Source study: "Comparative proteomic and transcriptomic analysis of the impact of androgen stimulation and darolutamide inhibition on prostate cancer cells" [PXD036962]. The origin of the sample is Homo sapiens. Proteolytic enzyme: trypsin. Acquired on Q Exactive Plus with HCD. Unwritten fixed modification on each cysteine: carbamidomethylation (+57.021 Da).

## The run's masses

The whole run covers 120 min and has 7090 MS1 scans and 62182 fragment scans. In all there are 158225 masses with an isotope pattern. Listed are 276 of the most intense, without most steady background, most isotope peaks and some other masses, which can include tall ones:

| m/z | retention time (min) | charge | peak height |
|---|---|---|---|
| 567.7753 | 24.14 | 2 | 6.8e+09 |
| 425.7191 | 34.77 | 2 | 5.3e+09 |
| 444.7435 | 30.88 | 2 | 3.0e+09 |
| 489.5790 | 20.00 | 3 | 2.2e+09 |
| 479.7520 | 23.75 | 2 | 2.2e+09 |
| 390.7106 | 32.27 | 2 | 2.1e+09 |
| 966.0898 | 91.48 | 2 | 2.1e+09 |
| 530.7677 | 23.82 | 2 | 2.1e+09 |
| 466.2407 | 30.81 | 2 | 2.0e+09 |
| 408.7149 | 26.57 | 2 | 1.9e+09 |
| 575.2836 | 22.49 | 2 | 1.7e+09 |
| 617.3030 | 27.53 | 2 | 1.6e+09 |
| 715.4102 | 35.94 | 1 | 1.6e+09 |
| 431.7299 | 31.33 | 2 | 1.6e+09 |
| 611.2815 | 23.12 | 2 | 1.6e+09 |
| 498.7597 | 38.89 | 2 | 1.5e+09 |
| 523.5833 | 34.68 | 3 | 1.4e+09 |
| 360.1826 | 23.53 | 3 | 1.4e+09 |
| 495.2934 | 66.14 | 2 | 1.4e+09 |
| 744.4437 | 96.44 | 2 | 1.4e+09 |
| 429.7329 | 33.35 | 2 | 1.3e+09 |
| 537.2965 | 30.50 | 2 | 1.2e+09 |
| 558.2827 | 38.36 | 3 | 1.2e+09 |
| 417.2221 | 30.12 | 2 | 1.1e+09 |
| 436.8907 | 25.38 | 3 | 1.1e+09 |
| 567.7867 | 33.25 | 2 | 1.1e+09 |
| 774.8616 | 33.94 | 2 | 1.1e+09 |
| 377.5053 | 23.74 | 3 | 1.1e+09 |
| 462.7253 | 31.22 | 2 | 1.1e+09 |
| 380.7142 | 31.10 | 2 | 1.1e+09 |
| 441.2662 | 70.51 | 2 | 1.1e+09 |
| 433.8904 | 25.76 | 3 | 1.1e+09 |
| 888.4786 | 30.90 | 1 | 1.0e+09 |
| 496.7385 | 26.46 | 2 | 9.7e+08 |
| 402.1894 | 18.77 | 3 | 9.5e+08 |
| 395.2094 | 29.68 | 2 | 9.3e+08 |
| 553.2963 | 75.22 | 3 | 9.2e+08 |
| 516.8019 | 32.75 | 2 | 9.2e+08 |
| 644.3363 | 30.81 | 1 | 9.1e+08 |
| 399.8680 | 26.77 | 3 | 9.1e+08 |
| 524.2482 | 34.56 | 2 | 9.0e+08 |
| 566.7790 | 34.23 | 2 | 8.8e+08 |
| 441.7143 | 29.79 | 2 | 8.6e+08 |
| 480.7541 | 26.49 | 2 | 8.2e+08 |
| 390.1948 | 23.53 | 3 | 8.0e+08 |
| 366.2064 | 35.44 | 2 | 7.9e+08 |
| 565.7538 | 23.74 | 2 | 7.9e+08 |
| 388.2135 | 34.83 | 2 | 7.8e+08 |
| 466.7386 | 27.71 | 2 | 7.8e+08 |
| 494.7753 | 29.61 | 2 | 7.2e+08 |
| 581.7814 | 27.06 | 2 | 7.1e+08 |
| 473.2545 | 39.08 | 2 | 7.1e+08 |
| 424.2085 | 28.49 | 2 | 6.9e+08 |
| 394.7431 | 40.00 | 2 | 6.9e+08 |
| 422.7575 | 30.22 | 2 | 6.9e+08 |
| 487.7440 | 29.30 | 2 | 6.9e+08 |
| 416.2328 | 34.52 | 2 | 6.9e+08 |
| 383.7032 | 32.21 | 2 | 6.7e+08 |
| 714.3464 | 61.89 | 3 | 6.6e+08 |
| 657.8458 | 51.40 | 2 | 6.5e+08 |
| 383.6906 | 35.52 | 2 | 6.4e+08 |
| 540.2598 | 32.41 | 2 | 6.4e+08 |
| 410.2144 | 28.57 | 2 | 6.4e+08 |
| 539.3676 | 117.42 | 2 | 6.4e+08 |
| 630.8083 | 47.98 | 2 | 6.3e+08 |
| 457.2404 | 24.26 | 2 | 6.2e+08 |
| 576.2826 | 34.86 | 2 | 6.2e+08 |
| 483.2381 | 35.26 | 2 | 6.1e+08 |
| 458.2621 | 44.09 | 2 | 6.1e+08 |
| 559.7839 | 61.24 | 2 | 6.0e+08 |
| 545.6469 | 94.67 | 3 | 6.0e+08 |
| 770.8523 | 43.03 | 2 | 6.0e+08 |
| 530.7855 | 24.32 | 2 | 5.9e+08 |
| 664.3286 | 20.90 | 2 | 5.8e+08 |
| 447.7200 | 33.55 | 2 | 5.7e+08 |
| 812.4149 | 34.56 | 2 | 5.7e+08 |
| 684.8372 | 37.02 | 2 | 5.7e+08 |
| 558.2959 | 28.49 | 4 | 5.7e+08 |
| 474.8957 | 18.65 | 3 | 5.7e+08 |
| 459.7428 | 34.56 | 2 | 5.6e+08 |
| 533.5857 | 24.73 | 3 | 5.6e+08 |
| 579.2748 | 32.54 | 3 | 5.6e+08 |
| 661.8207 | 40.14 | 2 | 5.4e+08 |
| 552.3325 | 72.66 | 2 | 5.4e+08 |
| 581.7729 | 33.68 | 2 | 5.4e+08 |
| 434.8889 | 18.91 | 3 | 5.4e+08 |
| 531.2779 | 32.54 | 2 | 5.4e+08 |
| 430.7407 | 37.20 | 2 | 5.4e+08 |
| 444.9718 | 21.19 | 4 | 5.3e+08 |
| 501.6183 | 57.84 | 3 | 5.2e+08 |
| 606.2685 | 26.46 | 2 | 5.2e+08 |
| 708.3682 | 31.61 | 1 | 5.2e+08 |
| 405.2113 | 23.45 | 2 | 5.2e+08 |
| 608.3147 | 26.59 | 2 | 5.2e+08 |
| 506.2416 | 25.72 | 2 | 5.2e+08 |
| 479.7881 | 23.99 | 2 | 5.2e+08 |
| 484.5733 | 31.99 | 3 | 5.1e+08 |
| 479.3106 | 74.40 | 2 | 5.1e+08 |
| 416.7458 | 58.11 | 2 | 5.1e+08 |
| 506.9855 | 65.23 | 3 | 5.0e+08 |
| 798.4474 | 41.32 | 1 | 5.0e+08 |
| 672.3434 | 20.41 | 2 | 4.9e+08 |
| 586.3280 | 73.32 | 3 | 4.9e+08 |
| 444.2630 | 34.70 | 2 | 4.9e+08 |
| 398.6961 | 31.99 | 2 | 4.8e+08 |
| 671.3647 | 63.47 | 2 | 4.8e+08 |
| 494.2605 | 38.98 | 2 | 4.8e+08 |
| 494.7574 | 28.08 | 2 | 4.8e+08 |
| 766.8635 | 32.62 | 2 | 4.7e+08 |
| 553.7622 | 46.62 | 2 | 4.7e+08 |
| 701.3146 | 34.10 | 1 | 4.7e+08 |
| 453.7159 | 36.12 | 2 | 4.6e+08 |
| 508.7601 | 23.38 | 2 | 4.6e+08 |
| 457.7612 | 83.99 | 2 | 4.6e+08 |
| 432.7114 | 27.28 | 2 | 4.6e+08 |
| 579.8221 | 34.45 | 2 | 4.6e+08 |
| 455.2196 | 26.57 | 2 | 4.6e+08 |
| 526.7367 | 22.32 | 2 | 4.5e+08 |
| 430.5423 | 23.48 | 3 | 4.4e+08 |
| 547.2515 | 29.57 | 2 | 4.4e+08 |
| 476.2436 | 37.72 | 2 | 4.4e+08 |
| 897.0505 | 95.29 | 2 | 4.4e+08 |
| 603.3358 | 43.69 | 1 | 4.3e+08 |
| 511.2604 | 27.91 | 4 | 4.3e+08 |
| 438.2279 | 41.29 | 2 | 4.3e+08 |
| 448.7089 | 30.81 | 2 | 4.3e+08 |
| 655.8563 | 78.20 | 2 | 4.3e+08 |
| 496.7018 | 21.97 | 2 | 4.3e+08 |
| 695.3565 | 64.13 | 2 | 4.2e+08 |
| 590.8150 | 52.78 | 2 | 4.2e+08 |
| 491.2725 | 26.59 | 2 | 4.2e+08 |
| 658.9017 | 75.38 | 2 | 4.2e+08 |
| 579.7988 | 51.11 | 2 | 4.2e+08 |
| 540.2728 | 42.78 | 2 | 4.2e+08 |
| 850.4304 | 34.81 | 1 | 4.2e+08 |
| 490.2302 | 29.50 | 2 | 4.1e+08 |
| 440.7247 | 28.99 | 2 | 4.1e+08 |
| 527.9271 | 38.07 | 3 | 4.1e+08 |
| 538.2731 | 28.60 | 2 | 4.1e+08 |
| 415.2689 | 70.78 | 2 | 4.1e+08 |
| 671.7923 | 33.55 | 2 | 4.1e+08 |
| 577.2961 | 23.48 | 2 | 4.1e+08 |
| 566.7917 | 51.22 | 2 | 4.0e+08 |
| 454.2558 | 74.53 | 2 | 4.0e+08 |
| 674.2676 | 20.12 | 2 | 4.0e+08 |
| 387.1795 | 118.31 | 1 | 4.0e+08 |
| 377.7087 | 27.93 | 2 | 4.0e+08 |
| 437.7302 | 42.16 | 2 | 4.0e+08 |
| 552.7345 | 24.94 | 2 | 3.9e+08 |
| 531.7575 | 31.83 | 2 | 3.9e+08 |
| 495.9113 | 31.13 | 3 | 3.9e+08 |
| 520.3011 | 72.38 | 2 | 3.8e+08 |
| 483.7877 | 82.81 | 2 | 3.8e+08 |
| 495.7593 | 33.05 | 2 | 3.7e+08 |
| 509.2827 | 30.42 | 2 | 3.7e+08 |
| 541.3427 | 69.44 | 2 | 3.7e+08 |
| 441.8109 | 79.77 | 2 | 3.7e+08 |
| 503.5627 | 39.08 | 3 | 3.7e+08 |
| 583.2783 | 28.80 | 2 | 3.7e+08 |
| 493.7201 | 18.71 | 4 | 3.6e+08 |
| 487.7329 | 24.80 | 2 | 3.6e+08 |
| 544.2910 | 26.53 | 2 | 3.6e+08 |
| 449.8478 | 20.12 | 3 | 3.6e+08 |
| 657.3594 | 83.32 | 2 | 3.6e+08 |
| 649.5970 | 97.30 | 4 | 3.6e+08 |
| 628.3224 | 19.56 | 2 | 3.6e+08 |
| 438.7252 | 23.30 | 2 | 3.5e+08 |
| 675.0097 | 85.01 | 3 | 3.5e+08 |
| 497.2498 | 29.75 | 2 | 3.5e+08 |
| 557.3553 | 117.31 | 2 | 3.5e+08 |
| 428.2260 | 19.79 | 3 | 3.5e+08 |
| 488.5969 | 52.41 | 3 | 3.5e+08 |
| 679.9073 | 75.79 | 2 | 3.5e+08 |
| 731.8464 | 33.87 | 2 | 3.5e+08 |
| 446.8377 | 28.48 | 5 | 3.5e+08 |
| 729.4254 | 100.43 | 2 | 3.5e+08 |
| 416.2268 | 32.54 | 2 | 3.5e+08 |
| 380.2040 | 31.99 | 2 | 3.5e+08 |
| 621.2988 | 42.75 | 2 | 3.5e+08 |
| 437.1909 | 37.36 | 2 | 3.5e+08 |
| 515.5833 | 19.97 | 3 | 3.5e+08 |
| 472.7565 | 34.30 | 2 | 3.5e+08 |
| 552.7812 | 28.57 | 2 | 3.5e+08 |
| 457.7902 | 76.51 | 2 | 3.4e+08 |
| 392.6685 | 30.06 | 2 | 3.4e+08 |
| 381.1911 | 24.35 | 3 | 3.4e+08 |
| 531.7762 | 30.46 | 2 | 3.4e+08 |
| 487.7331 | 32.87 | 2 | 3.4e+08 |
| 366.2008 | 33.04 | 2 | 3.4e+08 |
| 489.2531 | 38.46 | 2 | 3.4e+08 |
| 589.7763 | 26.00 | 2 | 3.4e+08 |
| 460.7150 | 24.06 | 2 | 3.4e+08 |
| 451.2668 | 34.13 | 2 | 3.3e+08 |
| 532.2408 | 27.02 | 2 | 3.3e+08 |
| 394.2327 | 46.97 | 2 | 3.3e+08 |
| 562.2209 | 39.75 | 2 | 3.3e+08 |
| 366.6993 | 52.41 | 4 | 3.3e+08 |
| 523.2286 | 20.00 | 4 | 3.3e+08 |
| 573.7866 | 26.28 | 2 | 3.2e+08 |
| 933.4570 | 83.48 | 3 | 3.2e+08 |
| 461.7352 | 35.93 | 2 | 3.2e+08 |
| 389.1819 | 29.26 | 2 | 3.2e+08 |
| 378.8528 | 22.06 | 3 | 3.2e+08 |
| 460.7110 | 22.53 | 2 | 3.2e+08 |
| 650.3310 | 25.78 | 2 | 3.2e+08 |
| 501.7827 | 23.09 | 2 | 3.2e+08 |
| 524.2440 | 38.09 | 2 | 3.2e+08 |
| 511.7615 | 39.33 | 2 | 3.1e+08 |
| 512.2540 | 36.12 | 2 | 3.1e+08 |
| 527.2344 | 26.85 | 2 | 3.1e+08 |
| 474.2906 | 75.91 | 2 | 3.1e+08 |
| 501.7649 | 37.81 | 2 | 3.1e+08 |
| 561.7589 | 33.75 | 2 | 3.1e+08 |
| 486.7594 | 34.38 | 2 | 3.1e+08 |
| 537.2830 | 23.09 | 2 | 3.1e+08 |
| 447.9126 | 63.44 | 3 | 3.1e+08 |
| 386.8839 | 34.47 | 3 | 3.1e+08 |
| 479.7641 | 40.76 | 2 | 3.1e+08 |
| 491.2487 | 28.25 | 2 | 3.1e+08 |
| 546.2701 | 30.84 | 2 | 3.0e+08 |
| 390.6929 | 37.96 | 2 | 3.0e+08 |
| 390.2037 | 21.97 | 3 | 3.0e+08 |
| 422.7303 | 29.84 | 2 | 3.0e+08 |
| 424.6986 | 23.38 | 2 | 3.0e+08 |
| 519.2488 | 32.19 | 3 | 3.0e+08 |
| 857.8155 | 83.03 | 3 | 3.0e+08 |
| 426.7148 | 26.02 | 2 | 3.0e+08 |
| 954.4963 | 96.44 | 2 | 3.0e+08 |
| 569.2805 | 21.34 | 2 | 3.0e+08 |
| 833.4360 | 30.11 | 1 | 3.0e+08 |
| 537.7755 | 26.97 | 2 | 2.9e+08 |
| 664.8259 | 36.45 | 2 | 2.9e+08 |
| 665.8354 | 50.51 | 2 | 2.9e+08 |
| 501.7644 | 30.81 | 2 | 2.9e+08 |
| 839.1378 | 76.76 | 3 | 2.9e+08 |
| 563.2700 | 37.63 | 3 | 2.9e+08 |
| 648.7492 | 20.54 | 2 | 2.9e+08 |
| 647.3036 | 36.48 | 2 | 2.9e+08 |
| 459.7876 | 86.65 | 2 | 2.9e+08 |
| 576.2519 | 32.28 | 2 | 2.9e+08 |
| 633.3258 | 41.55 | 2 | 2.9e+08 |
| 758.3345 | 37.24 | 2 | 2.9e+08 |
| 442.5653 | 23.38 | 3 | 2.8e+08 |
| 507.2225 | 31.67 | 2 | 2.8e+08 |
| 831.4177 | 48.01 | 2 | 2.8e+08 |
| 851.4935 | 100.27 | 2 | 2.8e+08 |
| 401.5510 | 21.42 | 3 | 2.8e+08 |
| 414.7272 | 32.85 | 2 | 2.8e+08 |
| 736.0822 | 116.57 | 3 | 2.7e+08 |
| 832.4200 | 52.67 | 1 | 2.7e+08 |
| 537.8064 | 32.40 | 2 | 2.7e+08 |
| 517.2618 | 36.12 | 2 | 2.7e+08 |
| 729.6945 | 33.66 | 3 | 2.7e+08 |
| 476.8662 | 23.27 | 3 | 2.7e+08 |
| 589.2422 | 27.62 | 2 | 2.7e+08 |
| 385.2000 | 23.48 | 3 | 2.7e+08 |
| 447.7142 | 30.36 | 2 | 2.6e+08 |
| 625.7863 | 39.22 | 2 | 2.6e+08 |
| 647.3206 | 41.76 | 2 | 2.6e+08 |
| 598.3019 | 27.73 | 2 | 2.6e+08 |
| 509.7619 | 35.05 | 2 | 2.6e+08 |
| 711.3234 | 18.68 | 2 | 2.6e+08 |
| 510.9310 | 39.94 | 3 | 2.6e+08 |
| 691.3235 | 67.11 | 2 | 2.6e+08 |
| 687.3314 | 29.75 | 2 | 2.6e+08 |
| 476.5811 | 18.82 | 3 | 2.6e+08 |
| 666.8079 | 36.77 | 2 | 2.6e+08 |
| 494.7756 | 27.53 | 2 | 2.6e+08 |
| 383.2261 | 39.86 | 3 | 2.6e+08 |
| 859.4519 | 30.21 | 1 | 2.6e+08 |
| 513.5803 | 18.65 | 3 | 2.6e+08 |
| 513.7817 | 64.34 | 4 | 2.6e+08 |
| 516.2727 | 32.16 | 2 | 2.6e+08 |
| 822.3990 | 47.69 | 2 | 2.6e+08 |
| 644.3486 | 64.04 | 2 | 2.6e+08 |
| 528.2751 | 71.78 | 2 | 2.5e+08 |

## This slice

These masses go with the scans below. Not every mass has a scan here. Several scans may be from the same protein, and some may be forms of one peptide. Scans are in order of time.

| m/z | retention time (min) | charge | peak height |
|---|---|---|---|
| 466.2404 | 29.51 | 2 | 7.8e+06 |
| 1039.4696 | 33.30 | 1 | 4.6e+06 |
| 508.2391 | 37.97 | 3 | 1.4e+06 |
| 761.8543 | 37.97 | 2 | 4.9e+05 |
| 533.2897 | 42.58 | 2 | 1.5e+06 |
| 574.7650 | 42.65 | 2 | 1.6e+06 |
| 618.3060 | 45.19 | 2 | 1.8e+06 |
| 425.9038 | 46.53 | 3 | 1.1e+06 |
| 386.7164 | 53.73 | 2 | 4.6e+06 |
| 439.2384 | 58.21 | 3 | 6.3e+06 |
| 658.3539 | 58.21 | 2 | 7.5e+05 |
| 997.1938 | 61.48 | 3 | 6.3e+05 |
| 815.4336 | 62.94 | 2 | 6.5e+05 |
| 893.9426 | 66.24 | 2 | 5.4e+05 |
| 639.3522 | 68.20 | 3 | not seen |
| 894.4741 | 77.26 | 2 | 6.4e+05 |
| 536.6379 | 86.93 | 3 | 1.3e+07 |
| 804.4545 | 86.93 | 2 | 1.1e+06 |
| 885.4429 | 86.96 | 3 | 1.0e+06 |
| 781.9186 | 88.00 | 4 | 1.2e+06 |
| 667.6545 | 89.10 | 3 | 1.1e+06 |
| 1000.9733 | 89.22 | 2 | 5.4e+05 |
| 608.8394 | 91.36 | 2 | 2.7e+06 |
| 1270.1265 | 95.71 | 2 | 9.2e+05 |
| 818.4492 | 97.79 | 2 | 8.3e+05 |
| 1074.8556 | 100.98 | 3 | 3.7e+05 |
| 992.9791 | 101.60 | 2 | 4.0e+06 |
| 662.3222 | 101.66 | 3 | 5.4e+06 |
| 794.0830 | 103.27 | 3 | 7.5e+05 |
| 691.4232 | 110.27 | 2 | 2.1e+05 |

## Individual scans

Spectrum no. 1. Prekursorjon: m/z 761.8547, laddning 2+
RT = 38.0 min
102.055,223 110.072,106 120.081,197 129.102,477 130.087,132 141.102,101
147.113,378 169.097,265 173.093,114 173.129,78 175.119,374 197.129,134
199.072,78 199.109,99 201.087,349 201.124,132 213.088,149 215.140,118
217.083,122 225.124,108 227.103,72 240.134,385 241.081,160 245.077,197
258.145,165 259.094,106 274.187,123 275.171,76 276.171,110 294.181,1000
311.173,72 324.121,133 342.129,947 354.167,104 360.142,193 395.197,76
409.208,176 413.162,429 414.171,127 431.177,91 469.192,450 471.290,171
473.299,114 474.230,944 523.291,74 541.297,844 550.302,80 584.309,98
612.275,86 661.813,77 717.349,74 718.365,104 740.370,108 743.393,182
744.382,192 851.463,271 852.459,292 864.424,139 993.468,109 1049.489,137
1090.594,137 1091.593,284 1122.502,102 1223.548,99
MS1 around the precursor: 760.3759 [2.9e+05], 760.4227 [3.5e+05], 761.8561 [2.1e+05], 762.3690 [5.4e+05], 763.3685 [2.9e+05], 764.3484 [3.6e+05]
Peaks accounted for:
mz,ion
102.055,immonium E
120.081,immonium F
173.093,a2
175.119,y1
201.087,b2
342.129,internal-TEE-H2O
360.142,internal-TEE
474.230,y4
612.275,y10++
661.813,y11++
717.349,y6
864.424,y7
993.468,y8
1049.489,b9
1122.502,y9
1223.548,y10
Top candidate: AEVTEEFKDPSDR
Estimated confidence: near certain
Other contenders: none

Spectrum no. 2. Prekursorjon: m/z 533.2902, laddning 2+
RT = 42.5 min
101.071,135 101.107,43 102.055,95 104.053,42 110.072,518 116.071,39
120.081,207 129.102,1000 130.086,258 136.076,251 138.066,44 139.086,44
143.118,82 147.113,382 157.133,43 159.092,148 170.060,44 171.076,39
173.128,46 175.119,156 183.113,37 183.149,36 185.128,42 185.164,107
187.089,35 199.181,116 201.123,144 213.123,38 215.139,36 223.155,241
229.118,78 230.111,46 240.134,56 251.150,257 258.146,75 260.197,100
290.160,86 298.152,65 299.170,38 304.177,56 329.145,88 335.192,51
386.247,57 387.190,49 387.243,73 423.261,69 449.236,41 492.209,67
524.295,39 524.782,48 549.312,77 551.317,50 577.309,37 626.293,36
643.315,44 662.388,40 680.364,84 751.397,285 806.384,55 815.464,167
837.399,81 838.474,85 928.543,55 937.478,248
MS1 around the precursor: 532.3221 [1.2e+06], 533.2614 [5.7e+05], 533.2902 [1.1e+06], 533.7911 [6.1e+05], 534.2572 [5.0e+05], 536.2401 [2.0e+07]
Peaks accounted for:
mz,ion
101.071,immonium Q
101.107,a1
102.055,immonium E
129.102,y1-H2O
130.086,y1-NH3
136.076,immonium Y
147.113,y1
159.092,immonium W
260.197,y2
298.152,b2-NH3
329.145,internal-AEQ
423.261,y3
492.209,internal-AEQY
524.782,precursor-NH3++
551.317,y4
626.293,b5-NH3
643.315,b5
680.364,y5
751.397,y6
806.384,b6
937.478,y7
Top candidate: KWAEQYLK
Estimated confidence: near certain
Other contenders: none

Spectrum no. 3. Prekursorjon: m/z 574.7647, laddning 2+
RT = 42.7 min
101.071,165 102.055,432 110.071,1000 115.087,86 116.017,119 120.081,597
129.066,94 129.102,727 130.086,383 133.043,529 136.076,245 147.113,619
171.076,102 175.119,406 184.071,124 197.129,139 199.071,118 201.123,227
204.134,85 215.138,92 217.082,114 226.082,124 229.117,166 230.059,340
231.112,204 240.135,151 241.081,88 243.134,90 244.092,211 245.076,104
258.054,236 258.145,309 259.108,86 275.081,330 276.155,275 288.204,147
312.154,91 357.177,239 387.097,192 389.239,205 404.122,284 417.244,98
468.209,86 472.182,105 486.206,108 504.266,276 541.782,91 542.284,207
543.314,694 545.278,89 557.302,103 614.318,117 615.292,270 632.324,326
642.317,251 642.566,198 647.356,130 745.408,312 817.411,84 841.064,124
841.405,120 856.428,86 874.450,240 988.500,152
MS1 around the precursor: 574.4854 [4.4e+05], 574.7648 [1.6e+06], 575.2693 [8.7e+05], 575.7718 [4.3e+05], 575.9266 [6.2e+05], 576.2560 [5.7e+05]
Peaks accounted for:
mz,ion
101.071,immonium Q
102.055,immonium E
129.102,y1-H2O
130.086,y1-NH3
133.043,a1
147.113,y1
258.054,b2-NH3
258.145,y2-H2O
275.081,b2
276.155,y2
357.177,internal-NEL
387.097,b3-NH3
389.239,y3
404.122,b3
504.266,y4
614.318,y5-H2O
615.292,y5-NH3
632.324,y5
745.408,y6
874.450,y7
988.500,y8
Top candidate: CNELQDIEK
Estimated confidence: near certain
Other contenders: none

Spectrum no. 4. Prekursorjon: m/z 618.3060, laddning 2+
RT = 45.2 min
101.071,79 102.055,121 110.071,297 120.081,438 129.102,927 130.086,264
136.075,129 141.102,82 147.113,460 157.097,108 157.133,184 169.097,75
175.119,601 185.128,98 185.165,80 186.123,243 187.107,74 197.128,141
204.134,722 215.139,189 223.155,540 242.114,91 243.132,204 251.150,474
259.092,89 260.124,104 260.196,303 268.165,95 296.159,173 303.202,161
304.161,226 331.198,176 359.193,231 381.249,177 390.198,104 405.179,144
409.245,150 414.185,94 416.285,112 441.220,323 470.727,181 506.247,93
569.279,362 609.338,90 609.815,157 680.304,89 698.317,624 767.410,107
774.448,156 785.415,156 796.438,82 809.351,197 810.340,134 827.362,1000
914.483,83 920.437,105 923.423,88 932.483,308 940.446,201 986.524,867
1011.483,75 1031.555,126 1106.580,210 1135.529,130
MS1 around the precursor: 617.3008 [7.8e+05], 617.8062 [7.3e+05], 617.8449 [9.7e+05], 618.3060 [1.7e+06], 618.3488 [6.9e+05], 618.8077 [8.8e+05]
Peaks accounted for:
mz,ion
101.071,immonium Q
102.055,immonium E
110.071,immonium H
175.119,y1
197.128,a2
268.165,a3
296.159,b3
304.161,y2
381.249,a4
405.179,y6-H2O++
409.245,b4
414.185,y6++
441.220,y3
470.727,y7++
506.247,y8++
569.279,y4
680.304,y5-H2O
698.317,y5
809.351,y6-H2O
810.340,y6-NH3
827.362,y6
923.423,y7-NH3
940.446,y7
1011.483,y8
Top candidate: [-17.0265]-QLALEEQHER
Estimated confidence: near certain
Other contenders: none
Probable co-eluting peptide: KGGPGSTLSFVGK, charge 2, m/z 617.84; its peaks: y1 147.113, b2 186.123, y2 204.134, y3 303.202, b9 785.415, b10 932.483, b11 1031.555, y12 1106.580

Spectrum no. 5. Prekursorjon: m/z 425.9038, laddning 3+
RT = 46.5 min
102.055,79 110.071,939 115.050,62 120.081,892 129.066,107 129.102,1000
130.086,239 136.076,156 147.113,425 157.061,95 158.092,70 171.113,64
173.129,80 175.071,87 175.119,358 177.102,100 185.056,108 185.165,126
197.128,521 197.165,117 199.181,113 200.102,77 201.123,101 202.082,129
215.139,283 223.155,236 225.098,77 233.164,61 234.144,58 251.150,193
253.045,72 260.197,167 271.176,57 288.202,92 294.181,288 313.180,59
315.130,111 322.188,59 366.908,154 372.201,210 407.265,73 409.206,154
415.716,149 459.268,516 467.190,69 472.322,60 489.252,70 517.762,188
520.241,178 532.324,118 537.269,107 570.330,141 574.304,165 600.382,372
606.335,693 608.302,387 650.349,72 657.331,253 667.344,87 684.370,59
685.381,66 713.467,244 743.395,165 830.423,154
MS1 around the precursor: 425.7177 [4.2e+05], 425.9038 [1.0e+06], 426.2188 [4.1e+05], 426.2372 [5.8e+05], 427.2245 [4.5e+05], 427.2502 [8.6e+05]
Peaks accounted for:
mz,ion
110.071,immonium H
120.081,immonium F
158.092,y1-NH3
175.119,y1
271.176,y2-NH3
288.202,y2
372.201,y6++
415.716,y7++
459.268,y4
489.252,y8++
517.762,y9++
574.304,y10++
606.335,y5
743.395,y6
830.423,y7
Top candidate: KLGFSHFGNIR
Estimated confidence: near certain
Other contenders: none

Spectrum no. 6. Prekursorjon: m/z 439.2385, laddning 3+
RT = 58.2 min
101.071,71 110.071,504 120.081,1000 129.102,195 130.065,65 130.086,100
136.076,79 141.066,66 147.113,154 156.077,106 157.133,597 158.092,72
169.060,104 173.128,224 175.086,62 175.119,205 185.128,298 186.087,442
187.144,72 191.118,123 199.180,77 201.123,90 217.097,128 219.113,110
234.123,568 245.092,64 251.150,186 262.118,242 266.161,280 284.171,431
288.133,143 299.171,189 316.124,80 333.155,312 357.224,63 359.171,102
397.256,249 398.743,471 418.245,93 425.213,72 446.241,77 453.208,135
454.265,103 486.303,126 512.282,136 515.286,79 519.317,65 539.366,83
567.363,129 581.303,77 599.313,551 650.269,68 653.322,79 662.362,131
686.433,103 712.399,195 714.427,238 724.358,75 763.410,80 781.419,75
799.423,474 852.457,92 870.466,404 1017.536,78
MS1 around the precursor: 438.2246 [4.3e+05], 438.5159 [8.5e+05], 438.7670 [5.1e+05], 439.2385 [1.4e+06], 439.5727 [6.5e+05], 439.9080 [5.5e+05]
Peaks accounted for:
mz,ion
110.071,immonium H
120.081,immonium F
129.102,y1-H2O
130.086,y1-NH3
147.113,y1
157.133,a2
158.092,internal-AN-CO
173.128,internal-SL-CO
185.128,b2
186.087,internal-AN
191.118,internal-FA-CO
201.123,internal-SL
219.113,internal-FA
234.123,internal-NF-CO
251.150,internal-LH
262.118,internal-NF
266.161,y2-H2O
284.171,y2
299.171,b3
333.155,internal-ANF
397.256,y3
418.245,a4
446.241,b4
453.208,internal-SDLH
512.282,y4
581.303,y5-H2O
599.313,y5
712.399,y6
781.419,y7-H2O
799.423,y7
852.457,y8-H2O
870.466,y8
1017.536,y9
Top candidate: LANFASLSDLHK
Estimated confidence: near certain
Other contenders: none

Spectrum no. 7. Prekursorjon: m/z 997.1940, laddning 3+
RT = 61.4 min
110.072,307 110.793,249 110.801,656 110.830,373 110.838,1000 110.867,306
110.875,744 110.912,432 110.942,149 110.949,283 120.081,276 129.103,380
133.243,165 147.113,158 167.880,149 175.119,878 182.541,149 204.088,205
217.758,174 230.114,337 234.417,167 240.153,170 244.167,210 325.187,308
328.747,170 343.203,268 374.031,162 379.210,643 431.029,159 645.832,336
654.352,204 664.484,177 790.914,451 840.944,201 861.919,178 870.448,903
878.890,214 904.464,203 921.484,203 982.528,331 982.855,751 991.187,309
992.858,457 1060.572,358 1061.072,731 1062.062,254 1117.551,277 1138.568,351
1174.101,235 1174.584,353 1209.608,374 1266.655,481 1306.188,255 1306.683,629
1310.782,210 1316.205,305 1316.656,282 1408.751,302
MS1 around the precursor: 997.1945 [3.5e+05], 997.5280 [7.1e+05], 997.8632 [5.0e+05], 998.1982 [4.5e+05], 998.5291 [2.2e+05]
Peaks accounted for:
mz,ion
120.081,immonium F
175.119,y1
230.114,b3
325.187,b4-H2O
343.203,b4
379.210,y3
645.832,y12-NH3++
654.352,y12++
790.914,y15++
870.448,y8
982.528,b20++
991.187,precursor-H2O+++
1060.572,b21++
1061.072,b21++ iso1
1138.568,y21-NH3++
1174.101,y22-NH3++
1209.608,y23-NH3++
1306.188,b26++
1306.683,b26++ iso1
1408.751,y13
Top candidate: AASIVLAAGWSRPETATPPSRPPPAEGFR
Estimated confidence: very likely
Other contenders: none

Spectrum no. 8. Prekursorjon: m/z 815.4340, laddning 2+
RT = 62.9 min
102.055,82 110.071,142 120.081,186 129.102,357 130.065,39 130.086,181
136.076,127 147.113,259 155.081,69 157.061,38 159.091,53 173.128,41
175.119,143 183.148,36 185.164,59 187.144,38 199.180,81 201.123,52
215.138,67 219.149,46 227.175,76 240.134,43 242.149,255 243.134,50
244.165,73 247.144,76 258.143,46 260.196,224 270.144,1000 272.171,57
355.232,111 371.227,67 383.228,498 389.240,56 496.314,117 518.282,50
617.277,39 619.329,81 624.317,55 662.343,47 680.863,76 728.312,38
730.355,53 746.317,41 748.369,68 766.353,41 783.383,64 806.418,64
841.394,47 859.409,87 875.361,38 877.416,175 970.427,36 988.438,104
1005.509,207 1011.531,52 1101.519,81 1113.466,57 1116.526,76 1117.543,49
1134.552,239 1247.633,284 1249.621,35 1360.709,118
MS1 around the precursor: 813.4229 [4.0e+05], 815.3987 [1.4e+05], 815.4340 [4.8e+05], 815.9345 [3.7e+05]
Peaks accounted for:
mz,ion
102.055,immonium E
129.102,y1-H2O
130.086,y1-NH3
147.113,y1
157.061,b1
199.180,internal-II-CO
215.138,internal-LE-CO
227.175,internal-II
240.134,internal-EK-H2O
242.149,a2
243.134,internal-LE
258.143,internal-EK
260.196,y2
270.144,b2
355.232,a3
371.227,y3-H2O
383.228,b3
389.240,y3
496.314,b4
518.282,y4
619.329,y5
624.317,y10++
680.863,y11++
730.355,y6-H2O
748.369,y6
806.418,precursor-H2O++
859.409,y7-H2O
877.416,y7
1005.509,y8
1011.531,b8
1134.552,y9
1247.633,y10
1360.709,y11
Top candidate: [+27.9949]-QIILEKEETEELK
Estimated confidence: very likely
Other contenders: none

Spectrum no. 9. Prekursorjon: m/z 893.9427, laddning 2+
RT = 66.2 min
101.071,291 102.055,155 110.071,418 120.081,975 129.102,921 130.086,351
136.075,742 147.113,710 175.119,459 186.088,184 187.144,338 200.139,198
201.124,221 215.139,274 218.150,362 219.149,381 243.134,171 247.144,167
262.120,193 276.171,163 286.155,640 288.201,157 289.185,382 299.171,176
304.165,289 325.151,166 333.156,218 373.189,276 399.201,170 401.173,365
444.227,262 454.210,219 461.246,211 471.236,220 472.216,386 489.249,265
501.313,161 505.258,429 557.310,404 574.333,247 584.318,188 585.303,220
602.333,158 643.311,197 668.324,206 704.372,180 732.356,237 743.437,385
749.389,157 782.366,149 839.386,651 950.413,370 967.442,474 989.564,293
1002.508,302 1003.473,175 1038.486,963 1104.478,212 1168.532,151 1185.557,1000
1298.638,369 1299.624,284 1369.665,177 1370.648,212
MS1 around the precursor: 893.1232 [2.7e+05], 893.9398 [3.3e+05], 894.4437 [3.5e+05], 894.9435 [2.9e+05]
Peaks accounted for:
mz,ion
101.071,immonium Q
102.055,immonium E
120.081,immonium F
129.102,a1
130.086,y1-NH3
136.075,immonium Y
147.113,y1
186.088,internal-NA
200.139,y2-H2O
201.124,y2-NH3
218.150,y2
262.120,internal-FN
276.171,a2
286.155,b2-H2O
289.185,y3
299.171,internal-NAL
304.165,b2
333.156,internal-FNA
471.236,b4-H2O
472.216,b4-NH3
489.249,b4
505.258,y5
574.333,a5
584.318,b5-H2O
585.303,b5-NH3
602.333,b5
668.324,y6
749.389,b6
782.366,y7
839.386,y8
950.413,y9-NH3
967.442,y9
1038.486,y10
1168.532,y11-NH3
1185.557,y11
1298.638,y12
1369.665,b12
Top candidate: [+27.9949]-KFNALFAQGNYSEAAK
Estimated confidence: very likely
Other contenders: none

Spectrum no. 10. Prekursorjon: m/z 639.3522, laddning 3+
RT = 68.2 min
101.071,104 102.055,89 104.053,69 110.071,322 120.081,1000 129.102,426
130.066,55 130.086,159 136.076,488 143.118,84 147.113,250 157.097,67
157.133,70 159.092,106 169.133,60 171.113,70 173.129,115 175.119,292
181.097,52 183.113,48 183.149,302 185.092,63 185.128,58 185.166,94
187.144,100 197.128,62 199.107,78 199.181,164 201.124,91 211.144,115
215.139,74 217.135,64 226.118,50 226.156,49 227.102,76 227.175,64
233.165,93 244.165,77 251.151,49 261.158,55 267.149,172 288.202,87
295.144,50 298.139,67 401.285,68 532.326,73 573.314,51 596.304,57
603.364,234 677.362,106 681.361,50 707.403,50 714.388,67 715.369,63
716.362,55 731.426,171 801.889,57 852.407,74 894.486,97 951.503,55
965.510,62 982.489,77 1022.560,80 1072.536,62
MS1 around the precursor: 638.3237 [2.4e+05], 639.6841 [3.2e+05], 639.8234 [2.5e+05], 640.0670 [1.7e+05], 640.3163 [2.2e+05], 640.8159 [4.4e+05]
Peaks accounted for:
mz,ion
101.071,immonium Q
102.055,immonium E
104.053,immonium M
136.076,immonium Y
175.119,y1
288.202,y2
298.139,internal-PEA
401.285,y3
532.326,y4
596.304,y10++
603.364,y5
707.403,b7-H2O
714.388,y6-NH3
731.426,y6
894.486,y7
951.503,b9
965.510,y8
1022.560,b10
Top candidate: KTLPTPSPEAYQAMLLR
Estimated confidence: near certain
Other contenders: none

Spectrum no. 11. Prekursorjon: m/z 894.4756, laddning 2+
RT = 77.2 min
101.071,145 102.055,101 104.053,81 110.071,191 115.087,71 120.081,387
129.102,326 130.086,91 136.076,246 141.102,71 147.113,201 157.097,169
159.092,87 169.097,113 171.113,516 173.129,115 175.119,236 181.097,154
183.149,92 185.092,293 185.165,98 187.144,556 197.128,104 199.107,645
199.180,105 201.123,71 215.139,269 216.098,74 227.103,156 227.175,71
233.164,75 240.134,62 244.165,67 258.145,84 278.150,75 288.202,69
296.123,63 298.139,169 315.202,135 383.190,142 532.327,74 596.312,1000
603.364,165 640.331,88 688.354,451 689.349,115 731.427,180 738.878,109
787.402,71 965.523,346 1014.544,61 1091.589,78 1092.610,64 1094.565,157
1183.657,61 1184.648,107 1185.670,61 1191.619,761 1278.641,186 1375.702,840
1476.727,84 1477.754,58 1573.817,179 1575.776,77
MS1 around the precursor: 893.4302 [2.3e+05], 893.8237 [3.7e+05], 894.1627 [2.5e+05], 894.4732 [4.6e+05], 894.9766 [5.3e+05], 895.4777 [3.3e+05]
Against scan 10, the neutral mass is about 128.10 Da lighter. Recurring here: scan 10's y1, y2, y4, y5, y6, y8 and y10++.
Peaks accounted for:
mz,ion
101.071,immonium Q
102.055,immonium E
104.053,immonium M
136.076,immonium Y
157.097,internal-PS-CO
171.113,internal-PT-CO
175.119,y1
181.097,internal-PT-H2O
185.092,internal-PS
187.144,a2
197.128,b2-H2O
199.107,internal-PT
199.180,internal-LL-CO
215.139,b2
227.103,internal-PE
227.175,internal-LL
288.202,y2
298.139,internal-PEA
383.190,internal-PTPS
532.327,y4
596.312,y10++
603.364,y5
688.354,y12++
731.427,y6
738.878,y13++
787.402,y14++
965.523,y8
1094.565,y9
1191.619,y10
1278.641,y11
1375.702,y12
Top candidate: TLPTPSPEAYQAMLLR
Estimated confidence: near certain
Other contenders: none

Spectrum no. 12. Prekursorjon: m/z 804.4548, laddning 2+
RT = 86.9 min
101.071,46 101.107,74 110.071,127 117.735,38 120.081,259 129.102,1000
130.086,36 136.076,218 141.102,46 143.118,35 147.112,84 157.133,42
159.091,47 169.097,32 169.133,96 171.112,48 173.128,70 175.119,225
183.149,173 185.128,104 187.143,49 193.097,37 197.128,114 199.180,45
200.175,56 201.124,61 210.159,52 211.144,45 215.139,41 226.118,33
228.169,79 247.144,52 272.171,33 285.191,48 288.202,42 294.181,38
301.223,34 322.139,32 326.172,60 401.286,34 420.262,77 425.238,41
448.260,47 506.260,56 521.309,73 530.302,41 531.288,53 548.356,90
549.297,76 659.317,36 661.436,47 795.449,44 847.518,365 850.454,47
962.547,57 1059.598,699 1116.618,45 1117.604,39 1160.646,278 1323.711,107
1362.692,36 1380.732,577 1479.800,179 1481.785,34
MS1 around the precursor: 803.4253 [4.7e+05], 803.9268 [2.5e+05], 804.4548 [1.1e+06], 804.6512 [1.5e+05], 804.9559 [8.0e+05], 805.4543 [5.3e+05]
Peaks accounted for:
mz,ion
101.107,a1
120.081,immonium F
136.076,immonium Y
159.091,immonium W
175.119,y1
200.175,a2
210.159,b2-H2O
211.144,b2-NH3
228.169,b2
285.191,b3
288.202,y2
322.139,internal-GYT
401.286,y3
420.262,a4
448.260,b4
521.309,a5
530.302,y8++
531.288,b5-H2O
548.356,y4
549.297,b5
659.317,internal-PDWIF
661.436,y5
795.449,precursor-H2O++
847.518,y6
962.547,y7
1059.598,y8
1160.646,y9
1323.711,y10
1380.732,y11
1479.800,y12
Top candidate: KVGYTPDWIFLLR
Estimated confidence: near certain
Other contenders: none

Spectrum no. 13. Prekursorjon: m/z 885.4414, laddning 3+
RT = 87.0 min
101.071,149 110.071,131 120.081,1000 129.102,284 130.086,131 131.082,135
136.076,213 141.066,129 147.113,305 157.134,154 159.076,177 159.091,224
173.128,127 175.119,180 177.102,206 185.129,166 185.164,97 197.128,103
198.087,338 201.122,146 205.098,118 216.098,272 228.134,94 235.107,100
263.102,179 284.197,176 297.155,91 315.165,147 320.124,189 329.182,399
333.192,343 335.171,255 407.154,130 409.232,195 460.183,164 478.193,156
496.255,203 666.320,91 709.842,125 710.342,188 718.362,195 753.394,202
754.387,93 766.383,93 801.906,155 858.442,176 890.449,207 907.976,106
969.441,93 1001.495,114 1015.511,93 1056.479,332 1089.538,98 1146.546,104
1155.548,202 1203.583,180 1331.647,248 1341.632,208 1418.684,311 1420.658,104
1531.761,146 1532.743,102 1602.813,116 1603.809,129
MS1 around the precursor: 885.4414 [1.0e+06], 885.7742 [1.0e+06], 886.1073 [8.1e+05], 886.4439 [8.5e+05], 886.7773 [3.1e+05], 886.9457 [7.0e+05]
Peaks accounted for:
mz,ion
101.071,immonium Q
110.071,immonium H
120.081,immonium F
129.102,y1-H2O
130.086,y1-NH3
131.082,a2
136.076,immonium Y
141.066,b2-H2O
147.113,y1
157.134,internal-LA-CO
159.076,b2
159.091,immonium W
173.128,internal-LS-CO
177.102,internal-GF-CO
185.129,internal-LA
198.087,b3-H2O
201.122,internal-LS
205.098,internal-GF
216.098,b3
228.134,internal-QV
235.107,internal-FS
263.102,internal-FD
284.197,internal-VLA
297.155,internal-SQV-H2O
315.165,internal-SQV
320.124,internal-GFD
329.182,internal-ALSG
333.192,y2
407.154,internal-SGFD
460.183,b5-H2O
478.193,b5
496.255,y3
666.320,y12++
709.842,y13++
710.342,y13++ iso1
753.394,y6
766.383,y14++
801.906,y15++
858.442,y16++
890.449,y7
907.976,y17++
1001.495,y8-NH3
1015.511,y19++
1203.583,y10
1331.647,y12
1418.684,y13
1531.761,y14
1602.813,y15
1603.809,y15 iso1
Top candidate: ASGFDFSQVLALSGAGQQHGSIYWK
Estimated confidence: near certain
Other contenders: none

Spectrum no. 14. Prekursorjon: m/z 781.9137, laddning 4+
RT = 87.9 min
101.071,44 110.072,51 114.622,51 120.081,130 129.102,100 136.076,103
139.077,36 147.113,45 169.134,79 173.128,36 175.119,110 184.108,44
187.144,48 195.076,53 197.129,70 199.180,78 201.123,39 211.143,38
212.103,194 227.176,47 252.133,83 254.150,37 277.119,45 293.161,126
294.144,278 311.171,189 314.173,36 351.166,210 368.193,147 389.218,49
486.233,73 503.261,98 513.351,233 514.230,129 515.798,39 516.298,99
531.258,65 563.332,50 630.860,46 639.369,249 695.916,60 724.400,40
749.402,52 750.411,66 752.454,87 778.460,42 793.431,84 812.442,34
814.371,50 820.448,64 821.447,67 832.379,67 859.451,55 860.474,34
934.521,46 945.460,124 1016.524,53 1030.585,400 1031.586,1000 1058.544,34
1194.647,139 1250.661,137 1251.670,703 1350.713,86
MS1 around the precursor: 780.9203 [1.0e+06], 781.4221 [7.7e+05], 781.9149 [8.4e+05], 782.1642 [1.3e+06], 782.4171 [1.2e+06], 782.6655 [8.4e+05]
Peaks accounted for:
mz,ion
120.081,immonium F
129.102,y1-H2O
136.076,immonium Y
147.113,y1
201.123,y2-NH3
859.451,b17++
945.460,y8
1058.544,y9
Top candidate: LAPATSYDGKTAVTEIVNSFLCLVPEEAK selected as M+1
Estimated confidence: toss-up
Other contenders: none

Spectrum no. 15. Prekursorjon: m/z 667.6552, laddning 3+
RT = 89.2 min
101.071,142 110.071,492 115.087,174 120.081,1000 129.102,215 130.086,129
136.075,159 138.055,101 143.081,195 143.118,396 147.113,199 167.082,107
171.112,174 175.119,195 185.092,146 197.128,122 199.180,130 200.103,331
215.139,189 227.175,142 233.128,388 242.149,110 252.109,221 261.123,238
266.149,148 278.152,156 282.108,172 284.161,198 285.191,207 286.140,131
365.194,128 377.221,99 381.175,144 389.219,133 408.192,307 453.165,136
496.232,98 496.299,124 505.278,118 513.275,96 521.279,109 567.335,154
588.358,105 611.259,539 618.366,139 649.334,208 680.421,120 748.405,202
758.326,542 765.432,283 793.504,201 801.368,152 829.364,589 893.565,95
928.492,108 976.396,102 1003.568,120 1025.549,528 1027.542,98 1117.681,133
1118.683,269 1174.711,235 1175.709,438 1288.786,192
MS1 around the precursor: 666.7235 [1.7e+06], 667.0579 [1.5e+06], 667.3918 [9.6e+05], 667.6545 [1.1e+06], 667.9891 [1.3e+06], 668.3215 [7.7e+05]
Peaks accounted for:
mz,ion
101.071,immonium Q
110.071,immonium H
120.081,immonium F
129.102,y1-H2O
130.086,y1-NH3
136.075,immonium Y
147.113,y1
242.149,internal-IQ
252.109,b2
261.123,y2-NH3
278.152,y2
365.194,b3
377.221,y3
389.219,internal-FIQ
408.192,internal-PYF
496.232,b4
505.278,y4
513.275,y8++
611.259,b5
618.366,y5
649.334,internal-PYFIQ
748.405,y6-NH3
758.326,b6
765.432,y6
801.368,a7
829.364,b7
928.492,y7
976.396,b8
1025.549,y8
Top candidate: HNIMDFAM[+15.9949]PYFIQVMK
Estimated confidence: near certain
Other contenders: none
Probable co-eluting peptide: AAGIDPSVIGPQVLLAHLAR, charge 3, m/z 666.72; its peaks: b2 143.081, y1 175.119, b3 200.103, y4 496.299, y5 567.335, y6 680.421, y7 793.504, y10 1117.681

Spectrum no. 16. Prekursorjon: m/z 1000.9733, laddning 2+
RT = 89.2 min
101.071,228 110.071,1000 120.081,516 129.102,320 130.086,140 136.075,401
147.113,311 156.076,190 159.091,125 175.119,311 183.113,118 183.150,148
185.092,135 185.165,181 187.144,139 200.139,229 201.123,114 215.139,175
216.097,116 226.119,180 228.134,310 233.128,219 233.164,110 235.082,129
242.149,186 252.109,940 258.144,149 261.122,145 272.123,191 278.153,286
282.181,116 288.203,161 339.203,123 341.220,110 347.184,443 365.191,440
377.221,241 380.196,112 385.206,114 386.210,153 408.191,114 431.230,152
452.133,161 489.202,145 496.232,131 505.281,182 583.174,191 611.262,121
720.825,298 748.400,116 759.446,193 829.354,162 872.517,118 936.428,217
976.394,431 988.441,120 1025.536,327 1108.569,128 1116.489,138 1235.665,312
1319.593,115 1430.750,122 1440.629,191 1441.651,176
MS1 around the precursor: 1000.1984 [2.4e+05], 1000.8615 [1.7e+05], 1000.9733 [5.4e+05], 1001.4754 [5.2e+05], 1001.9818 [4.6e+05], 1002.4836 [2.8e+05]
Same neutral mass as scan 15, in a different charge state and at about the same time. The peaks in common include scan 15's b5, b7, b8, y1, y2, y3, y4 and y8.
Peaks accounted for:
mz,ion
101.071,immonium Q
110.071,immonium H
120.081,immonium F
129.102,y1-H2O
130.086,y1-NH3
136.075,immonium Y
147.113,y1
200.139,internal-NI-CO
228.134,internal-NI
235.082,b2-NH3
242.149,internal-IQ
252.109,b2
261.122,y2-NH3
278.153,y2
341.220,internal-IQV
347.184,b3-H2O
365.191,b3
377.221,y3
408.191,internal-PYF
496.232,b4
505.281,y4
611.262,b5
748.400,y6-NH3
829.354,b7
976.394,b8
1025.536,y8
1319.593,b11-CH4SO
Top candidate: HNIMDFAM[+15.9949]PYFIQVMK
Estimated confidence: near certain
Other contenders: none

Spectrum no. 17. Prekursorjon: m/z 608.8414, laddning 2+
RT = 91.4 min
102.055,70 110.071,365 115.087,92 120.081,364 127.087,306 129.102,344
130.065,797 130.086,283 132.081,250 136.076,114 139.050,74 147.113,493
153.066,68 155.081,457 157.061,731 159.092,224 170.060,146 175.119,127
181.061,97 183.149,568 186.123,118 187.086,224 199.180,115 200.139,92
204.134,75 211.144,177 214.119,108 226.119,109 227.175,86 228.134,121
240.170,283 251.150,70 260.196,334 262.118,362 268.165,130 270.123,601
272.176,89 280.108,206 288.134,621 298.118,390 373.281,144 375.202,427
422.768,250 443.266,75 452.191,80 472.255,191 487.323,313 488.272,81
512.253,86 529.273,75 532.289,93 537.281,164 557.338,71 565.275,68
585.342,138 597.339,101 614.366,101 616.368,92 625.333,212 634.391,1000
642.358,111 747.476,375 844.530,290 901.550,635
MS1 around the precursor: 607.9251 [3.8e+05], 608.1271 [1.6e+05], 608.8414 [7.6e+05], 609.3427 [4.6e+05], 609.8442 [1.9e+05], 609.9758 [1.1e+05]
Peaks accounted for:
mz,ion
102.055,a1
120.081,immonium F
129.102,y1-H2O
130.086,y1-NH3
147.113,y1
159.092,immonium W
260.196,y2
268.165,internal-GPI
288.134,a2
298.118,b2-H2O
373.281,y3
375.202,internal-IFN
422.768,y7++
452.191,b4-H2O
472.255,internal-PIFN
487.323,y4
565.275,b5-H2O
585.342,internal-PIFNI
634.391,y5
747.476,y6
844.530,y7
901.550,y8
Top candidate: EWGPIFNILK
Estimated confidence: near certain
Other contenders: none

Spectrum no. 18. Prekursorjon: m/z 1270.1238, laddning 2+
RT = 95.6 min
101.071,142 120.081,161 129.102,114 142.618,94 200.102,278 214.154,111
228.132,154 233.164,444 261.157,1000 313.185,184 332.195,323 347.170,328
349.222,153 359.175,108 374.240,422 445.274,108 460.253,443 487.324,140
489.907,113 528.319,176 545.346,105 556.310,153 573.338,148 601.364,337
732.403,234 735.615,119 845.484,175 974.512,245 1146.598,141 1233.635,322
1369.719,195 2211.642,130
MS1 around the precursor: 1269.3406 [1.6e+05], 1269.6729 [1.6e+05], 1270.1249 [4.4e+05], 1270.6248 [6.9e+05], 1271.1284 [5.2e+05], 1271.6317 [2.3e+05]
Peaks accounted for:
mz,ion
101.071,immonium Q
120.081,immonium F
129.102,y1-H2O
200.102,internal-AQ
228.132,internal-NI
233.164,a2
261.157,b2
313.185,internal-AQL
332.195,b3
347.170,internal-FAQ
359.175,internal-LMN
374.240,y3
460.253,b4
487.324,y4
556.310,b5-NH3
573.338,b5
601.364,y5
732.403,y6
845.484,y7
974.512,y8
1146.598,y10
1233.635,y11
Top candidate: LFAQLAGDDM[+15.9949]EVSATELMNILNK
Estimated confidence: near certain
Other contenders: none

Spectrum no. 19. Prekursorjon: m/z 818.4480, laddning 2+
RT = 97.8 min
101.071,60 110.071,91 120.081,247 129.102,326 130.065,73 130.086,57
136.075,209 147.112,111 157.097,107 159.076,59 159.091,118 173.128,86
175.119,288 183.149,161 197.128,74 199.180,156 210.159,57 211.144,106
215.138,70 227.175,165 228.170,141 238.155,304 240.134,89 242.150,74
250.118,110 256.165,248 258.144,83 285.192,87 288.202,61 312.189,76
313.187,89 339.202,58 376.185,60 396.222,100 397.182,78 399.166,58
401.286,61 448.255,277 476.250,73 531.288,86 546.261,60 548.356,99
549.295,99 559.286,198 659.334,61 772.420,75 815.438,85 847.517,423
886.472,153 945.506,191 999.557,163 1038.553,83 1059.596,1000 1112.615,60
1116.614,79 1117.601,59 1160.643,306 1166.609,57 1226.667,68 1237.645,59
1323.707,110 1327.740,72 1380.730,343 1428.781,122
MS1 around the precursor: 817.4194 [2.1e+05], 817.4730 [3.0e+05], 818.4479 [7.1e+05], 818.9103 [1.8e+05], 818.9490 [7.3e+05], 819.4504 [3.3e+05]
Compared with scan 12, the neutral mass is about 27.99 Da heavier. Recurring here: that scan's y2, y3, y4, y6, y8, y9, y10 and y11. Moved by the same mass: that scan's b4 to 476.250.
Peaks accounted for:
mz,ion
120.081,immonium F
129.102,a1
136.075,immonium Y
157.097,b1
159.091,immonium W
175.119,y1
199.180,internal-LL-CO
227.175,internal-LL
228.170,a2
238.155,b2-H2O
256.165,b2
285.192,a3
288.202,y2
313.187,b3
399.166,internal-PDW
401.286,y3
448.255,a4
476.250,b4
548.356,y4
559.286,b5-H2O
847.517,y6
1059.596,y8
1160.643,y9
1323.707,y10
1380.730,y11
Top candidate: [+27.9949]-KVGYTPDWIFLLR
Estimated confidence: likely
Other contenders: K[+27.9949]VGYTPDWIFLLR (long shot)
The fragments leave the site open.

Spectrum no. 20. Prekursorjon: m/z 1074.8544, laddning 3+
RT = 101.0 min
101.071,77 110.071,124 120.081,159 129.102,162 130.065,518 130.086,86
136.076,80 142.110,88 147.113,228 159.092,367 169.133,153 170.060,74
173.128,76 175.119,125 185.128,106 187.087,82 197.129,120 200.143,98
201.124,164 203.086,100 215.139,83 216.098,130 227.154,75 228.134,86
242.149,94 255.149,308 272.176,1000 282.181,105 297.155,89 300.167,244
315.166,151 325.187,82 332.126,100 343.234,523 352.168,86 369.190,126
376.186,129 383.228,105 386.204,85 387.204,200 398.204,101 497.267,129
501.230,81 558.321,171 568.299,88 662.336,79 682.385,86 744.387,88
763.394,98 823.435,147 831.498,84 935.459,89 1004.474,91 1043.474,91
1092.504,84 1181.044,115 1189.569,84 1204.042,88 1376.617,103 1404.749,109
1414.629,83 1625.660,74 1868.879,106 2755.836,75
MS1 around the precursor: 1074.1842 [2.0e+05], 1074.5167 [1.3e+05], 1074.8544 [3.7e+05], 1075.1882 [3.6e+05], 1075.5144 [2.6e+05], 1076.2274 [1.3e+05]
Peaks accounted for:
mz,ion
101.071,immonium Q
110.071,immonium H
129.102,y1-H2O
130.086,y1-NH3
136.076,immonium Y
147.113,y1
159.092,immonium W
272.176,a2
297.155,internal-SLN-H2O
300.167,b2
315.166,internal-SLN
325.187,internal-QPV
343.234,y3
369.190,b3-H2O
386.204,internal-NTVA
387.204,b3
558.321,y5
744.387,y7
1376.617,b24++
1625.660,y13
Top candidate: WISLNTVALVTDNAVYHW[+31.9898]SM[+15.9949]EGESQPVK
Estimated confidence: long shot
Other contenders: none

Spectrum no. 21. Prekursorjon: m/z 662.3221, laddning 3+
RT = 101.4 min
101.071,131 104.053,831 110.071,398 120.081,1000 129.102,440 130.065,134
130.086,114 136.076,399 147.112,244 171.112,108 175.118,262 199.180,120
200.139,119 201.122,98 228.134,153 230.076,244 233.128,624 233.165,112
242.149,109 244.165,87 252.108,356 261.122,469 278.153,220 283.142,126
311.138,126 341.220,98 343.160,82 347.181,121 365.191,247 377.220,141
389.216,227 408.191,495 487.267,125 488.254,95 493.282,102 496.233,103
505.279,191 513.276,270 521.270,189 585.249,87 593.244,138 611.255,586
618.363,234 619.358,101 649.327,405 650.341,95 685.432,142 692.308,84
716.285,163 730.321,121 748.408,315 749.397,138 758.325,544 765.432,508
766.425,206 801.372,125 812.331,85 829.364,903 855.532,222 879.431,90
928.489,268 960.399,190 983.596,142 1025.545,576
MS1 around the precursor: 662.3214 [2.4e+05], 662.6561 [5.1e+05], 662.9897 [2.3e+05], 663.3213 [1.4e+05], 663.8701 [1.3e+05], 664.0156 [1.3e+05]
Relative to scan 16, the neutral mass is about 15.99 Da lighter. Shared peaks include that scan's b4, b5, b7, y1, y2, y3, y4 and y8. Moved by the same mass: scan 16's b8 to 960.399.
Peaks accounted for:
mz,ion
101.071,immonium Q
104.053,immonium M
110.071,immonium H
120.081,immonium F
129.102,y1-H2O
130.086,y1-NH3
136.076,immonium Y
147.112,y1
200.139,internal-NI-CO
228.134,internal-NI
242.149,internal-IQ
252.108,b2
261.122,y2-NH3
278.153,y2
283.142,internal-YF-CO
311.138,internal-YF
341.220,internal-IQV
347.181,b3-H2O
365.191,b3
377.220,y3
389.216,internal-FIQ
408.191,internal-PYF
487.267,y4-H2O
488.254,y4-NH3
496.233,b4
505.279,y4
513.276,y8++
593.244,b5-H2O
611.255,b5
618.363,y5
748.408,y6-NH3
758.325,b6
765.432,y6
801.372,a7
812.331,b7-NH3
829.364,b7
928.489,y7
960.399,b8
1025.545,y8
Top candidate: HNIMDFAMPYFIQVMK
Estimated confidence: near certain
Other contenders: none

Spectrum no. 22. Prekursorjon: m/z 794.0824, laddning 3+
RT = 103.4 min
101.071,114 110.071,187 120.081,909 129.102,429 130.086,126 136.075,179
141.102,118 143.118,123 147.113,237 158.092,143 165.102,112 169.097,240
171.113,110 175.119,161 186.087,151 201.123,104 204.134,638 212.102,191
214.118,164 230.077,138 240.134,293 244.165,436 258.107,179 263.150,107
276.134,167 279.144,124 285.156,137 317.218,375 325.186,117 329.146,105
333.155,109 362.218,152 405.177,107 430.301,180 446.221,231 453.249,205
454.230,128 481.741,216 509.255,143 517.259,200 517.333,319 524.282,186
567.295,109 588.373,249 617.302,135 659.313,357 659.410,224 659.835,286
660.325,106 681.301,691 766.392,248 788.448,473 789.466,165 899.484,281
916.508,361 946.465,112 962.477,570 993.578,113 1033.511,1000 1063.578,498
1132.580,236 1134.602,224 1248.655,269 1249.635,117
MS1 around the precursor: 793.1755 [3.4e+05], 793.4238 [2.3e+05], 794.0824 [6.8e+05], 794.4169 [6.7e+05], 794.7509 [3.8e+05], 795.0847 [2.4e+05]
Peaks accounted for:
mz,ion
101.071,immonium Q
110.071,immonium H
120.081,immonium F
129.102,y1-H2O
130.086,y1-NH3
141.102,internal-PA-CO
143.118,internal-AV-CO
147.113,y1
158.092,internal-NA-CO
169.097,internal-PA
171.113,internal-AV
186.087,internal-NA
201.123,internal-SL
204.134,y2
214.118,internal-VN
240.134,internal-PAA
258.107,internal-QE
276.134,internal-FQ
279.144,b2
285.156,internal-AVN
317.218,y3
329.146,internal-QEA
333.155,internal-NAF
405.177,internal-FQE
430.301,y4
446.221,b8++
481.741,b9++
509.255,b4
517.259,b10++
517.333,y5
524.282,internal-PAAVNA
588.373,y6
659.410,y7
681.301,b6
788.448,y8
899.484,y9-NH3
916.508,y9
962.477,b9
1033.511,b10
1063.578,y10
1132.580,b11
1248.655,y12
Top candidate: [+27.9949]-HLVMGDIPAAVNAFQEAASLLGK
Estimated confidence: likely
Other contenders: none

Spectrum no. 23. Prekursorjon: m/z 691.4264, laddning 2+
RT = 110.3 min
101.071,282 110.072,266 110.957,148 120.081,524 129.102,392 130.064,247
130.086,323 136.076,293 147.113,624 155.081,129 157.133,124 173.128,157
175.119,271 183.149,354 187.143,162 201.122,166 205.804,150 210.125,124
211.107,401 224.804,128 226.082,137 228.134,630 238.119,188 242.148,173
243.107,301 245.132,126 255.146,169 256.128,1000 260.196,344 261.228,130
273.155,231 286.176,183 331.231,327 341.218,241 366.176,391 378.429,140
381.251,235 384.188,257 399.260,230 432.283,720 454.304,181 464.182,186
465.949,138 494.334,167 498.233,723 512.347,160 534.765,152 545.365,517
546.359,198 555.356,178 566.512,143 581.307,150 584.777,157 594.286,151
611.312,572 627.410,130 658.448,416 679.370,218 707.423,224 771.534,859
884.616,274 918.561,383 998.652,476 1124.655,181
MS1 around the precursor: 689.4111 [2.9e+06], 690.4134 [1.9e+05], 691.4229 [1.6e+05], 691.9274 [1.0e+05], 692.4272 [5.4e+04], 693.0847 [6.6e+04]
Peaks accounted for:
mz,ion
101.071,immonium Q
129.102,y1-H2O
130.086,y1-NH3
147.113,y1
228.134,a2
238.119,b2-H2O
242.148,internal-LQ
243.107,internal-QN
256.128,b2
260.196,y2
286.176,internal-LTA
331.231,y3
341.218,internal-NLL
366.176,b3-H2O
384.188,b3
399.260,internal-ILTA
432.283,y4
454.304,internal-NLLI
498.233,b4
545.365,y5
555.356,y10-NH3++
594.286,b5-NH3
611.312,b5
658.448,y6
771.534,y7
884.616,y8
998.652,y9
Top candidate: [+27.9949]-NLQNLLILTAIK
Estimated confidence: very likely
Other contenders: none

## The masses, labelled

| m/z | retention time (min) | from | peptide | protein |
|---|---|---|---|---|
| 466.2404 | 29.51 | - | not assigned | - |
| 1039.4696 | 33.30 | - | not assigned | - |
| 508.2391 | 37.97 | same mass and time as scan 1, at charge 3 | AEVTEEFKDPSDR | SNAPC1 |
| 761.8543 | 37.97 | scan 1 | AEVTEEFKDPSDR | SNAPC1 |
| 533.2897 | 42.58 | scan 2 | KWAEQYLK | ERP29 |
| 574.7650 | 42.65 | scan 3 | CNELQDIEK | SMARCA5 (or a close relative) |
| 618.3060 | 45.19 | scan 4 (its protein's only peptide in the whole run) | [-17.0265]-QLALEEQHER | HECTD4 (rests on one peptide) |
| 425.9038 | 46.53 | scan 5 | KLGFSHFGNIR | PPFIBP2 |
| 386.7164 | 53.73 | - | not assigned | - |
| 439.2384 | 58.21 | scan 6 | LANFASLSDLHK | NUDT19 |
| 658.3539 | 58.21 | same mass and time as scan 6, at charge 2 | LANFASLSDLHK | NUDT19 |
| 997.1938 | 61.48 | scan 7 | AASIVLAAGWSRPETATPPSRPPPAEGFR | NUDT19 |
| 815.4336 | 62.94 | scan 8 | [+27.9949]-QIILEKEETEELK | XRCC6 |
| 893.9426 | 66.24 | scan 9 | [+27.9949]-KFNALFAQGNYSEAAK | CLTC |
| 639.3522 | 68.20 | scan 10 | KTLPTPSPEAYQAMLLR | GSTT2B (or a close relative) |
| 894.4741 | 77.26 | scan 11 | TLPTPSPEAYQAMLLR | GSTT2B (or a close relative) |
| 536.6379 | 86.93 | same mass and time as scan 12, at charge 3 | KVGYTPDWIFLLR | CLTC (or a close relative) |
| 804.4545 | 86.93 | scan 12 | KVGYTPDWIFLLR | CLTC (or a close relative) |
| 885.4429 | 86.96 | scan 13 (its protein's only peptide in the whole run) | ASGFDFSQVLALSGAGQQHGSIYWK | XYLB (rests on one peptide) |
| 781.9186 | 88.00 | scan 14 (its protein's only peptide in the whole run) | LAPATSYDGKTAVTEIVNSFLCLVPEEAK selected as M+1 (uncertain) | FHIP2B, if the peptide is right (rests on one peptide) |
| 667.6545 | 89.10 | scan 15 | HNIMDFAM[+15.9949]PYFIQVMK | CLTC |
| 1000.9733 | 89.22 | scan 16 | HNIMDFAM[+15.9949]PYFIQVMK | CLTC |
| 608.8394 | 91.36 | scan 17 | EWGPIFNILK | L1RE1 |
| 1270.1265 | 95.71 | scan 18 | LFAQLAGDDM[+15.9949]EVSATELMNILNK | CAPNS1 |
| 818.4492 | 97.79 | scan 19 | [+27.9949]-KVGYTPDWIFLLR (uncertain) | CLTC (or a close relative), if the peptide is right |
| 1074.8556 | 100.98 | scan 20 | WISLNTVALVTDNAVYHW[+31.9898]SM[+15.9949]EGESQPVK (only a guess) | CLTC, if the peptide is right |
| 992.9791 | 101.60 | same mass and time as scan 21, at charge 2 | HNIMDFAMPYFIQVMK | CLTC |
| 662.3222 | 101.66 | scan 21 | HNIMDFAMPYFIQVMK | CLTC |
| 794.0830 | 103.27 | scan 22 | [+27.9949]-HLVMGDIPAAVNAFQEAASLLGK (uncertain) | NASP, if the peptide is right |
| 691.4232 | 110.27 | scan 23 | [+27.9949]-NLQNLLILTAIK | CLTC (or a close relative) |

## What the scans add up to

- Scans 6 and 7: 2 peptides of Acyl-coenzyme A diphosphatase NUDT19 (NUDT19, A8MXV4). These scans cover residues 15-43 and 267-278 of its 375 residues.
- Scans 9, 12, 15, 16, 21 and 23: 4 peptides of Clathrin heavy chain 1 (CLTC, Q00610). These scans cover residues 367-382, 507-519, 1023-1034 and 1589-1604 of its 1675 residues. 2 of the peptides could also come from a close relative. Scans 19 and 20 may belong here too.
- Scans 10 and 11: 2 peptides of Glutathione S-transferase theta-2B (GSTT2B, P0CG30). These scans cover residues 223-239 of its 244 residues. Each could also come from a close relative.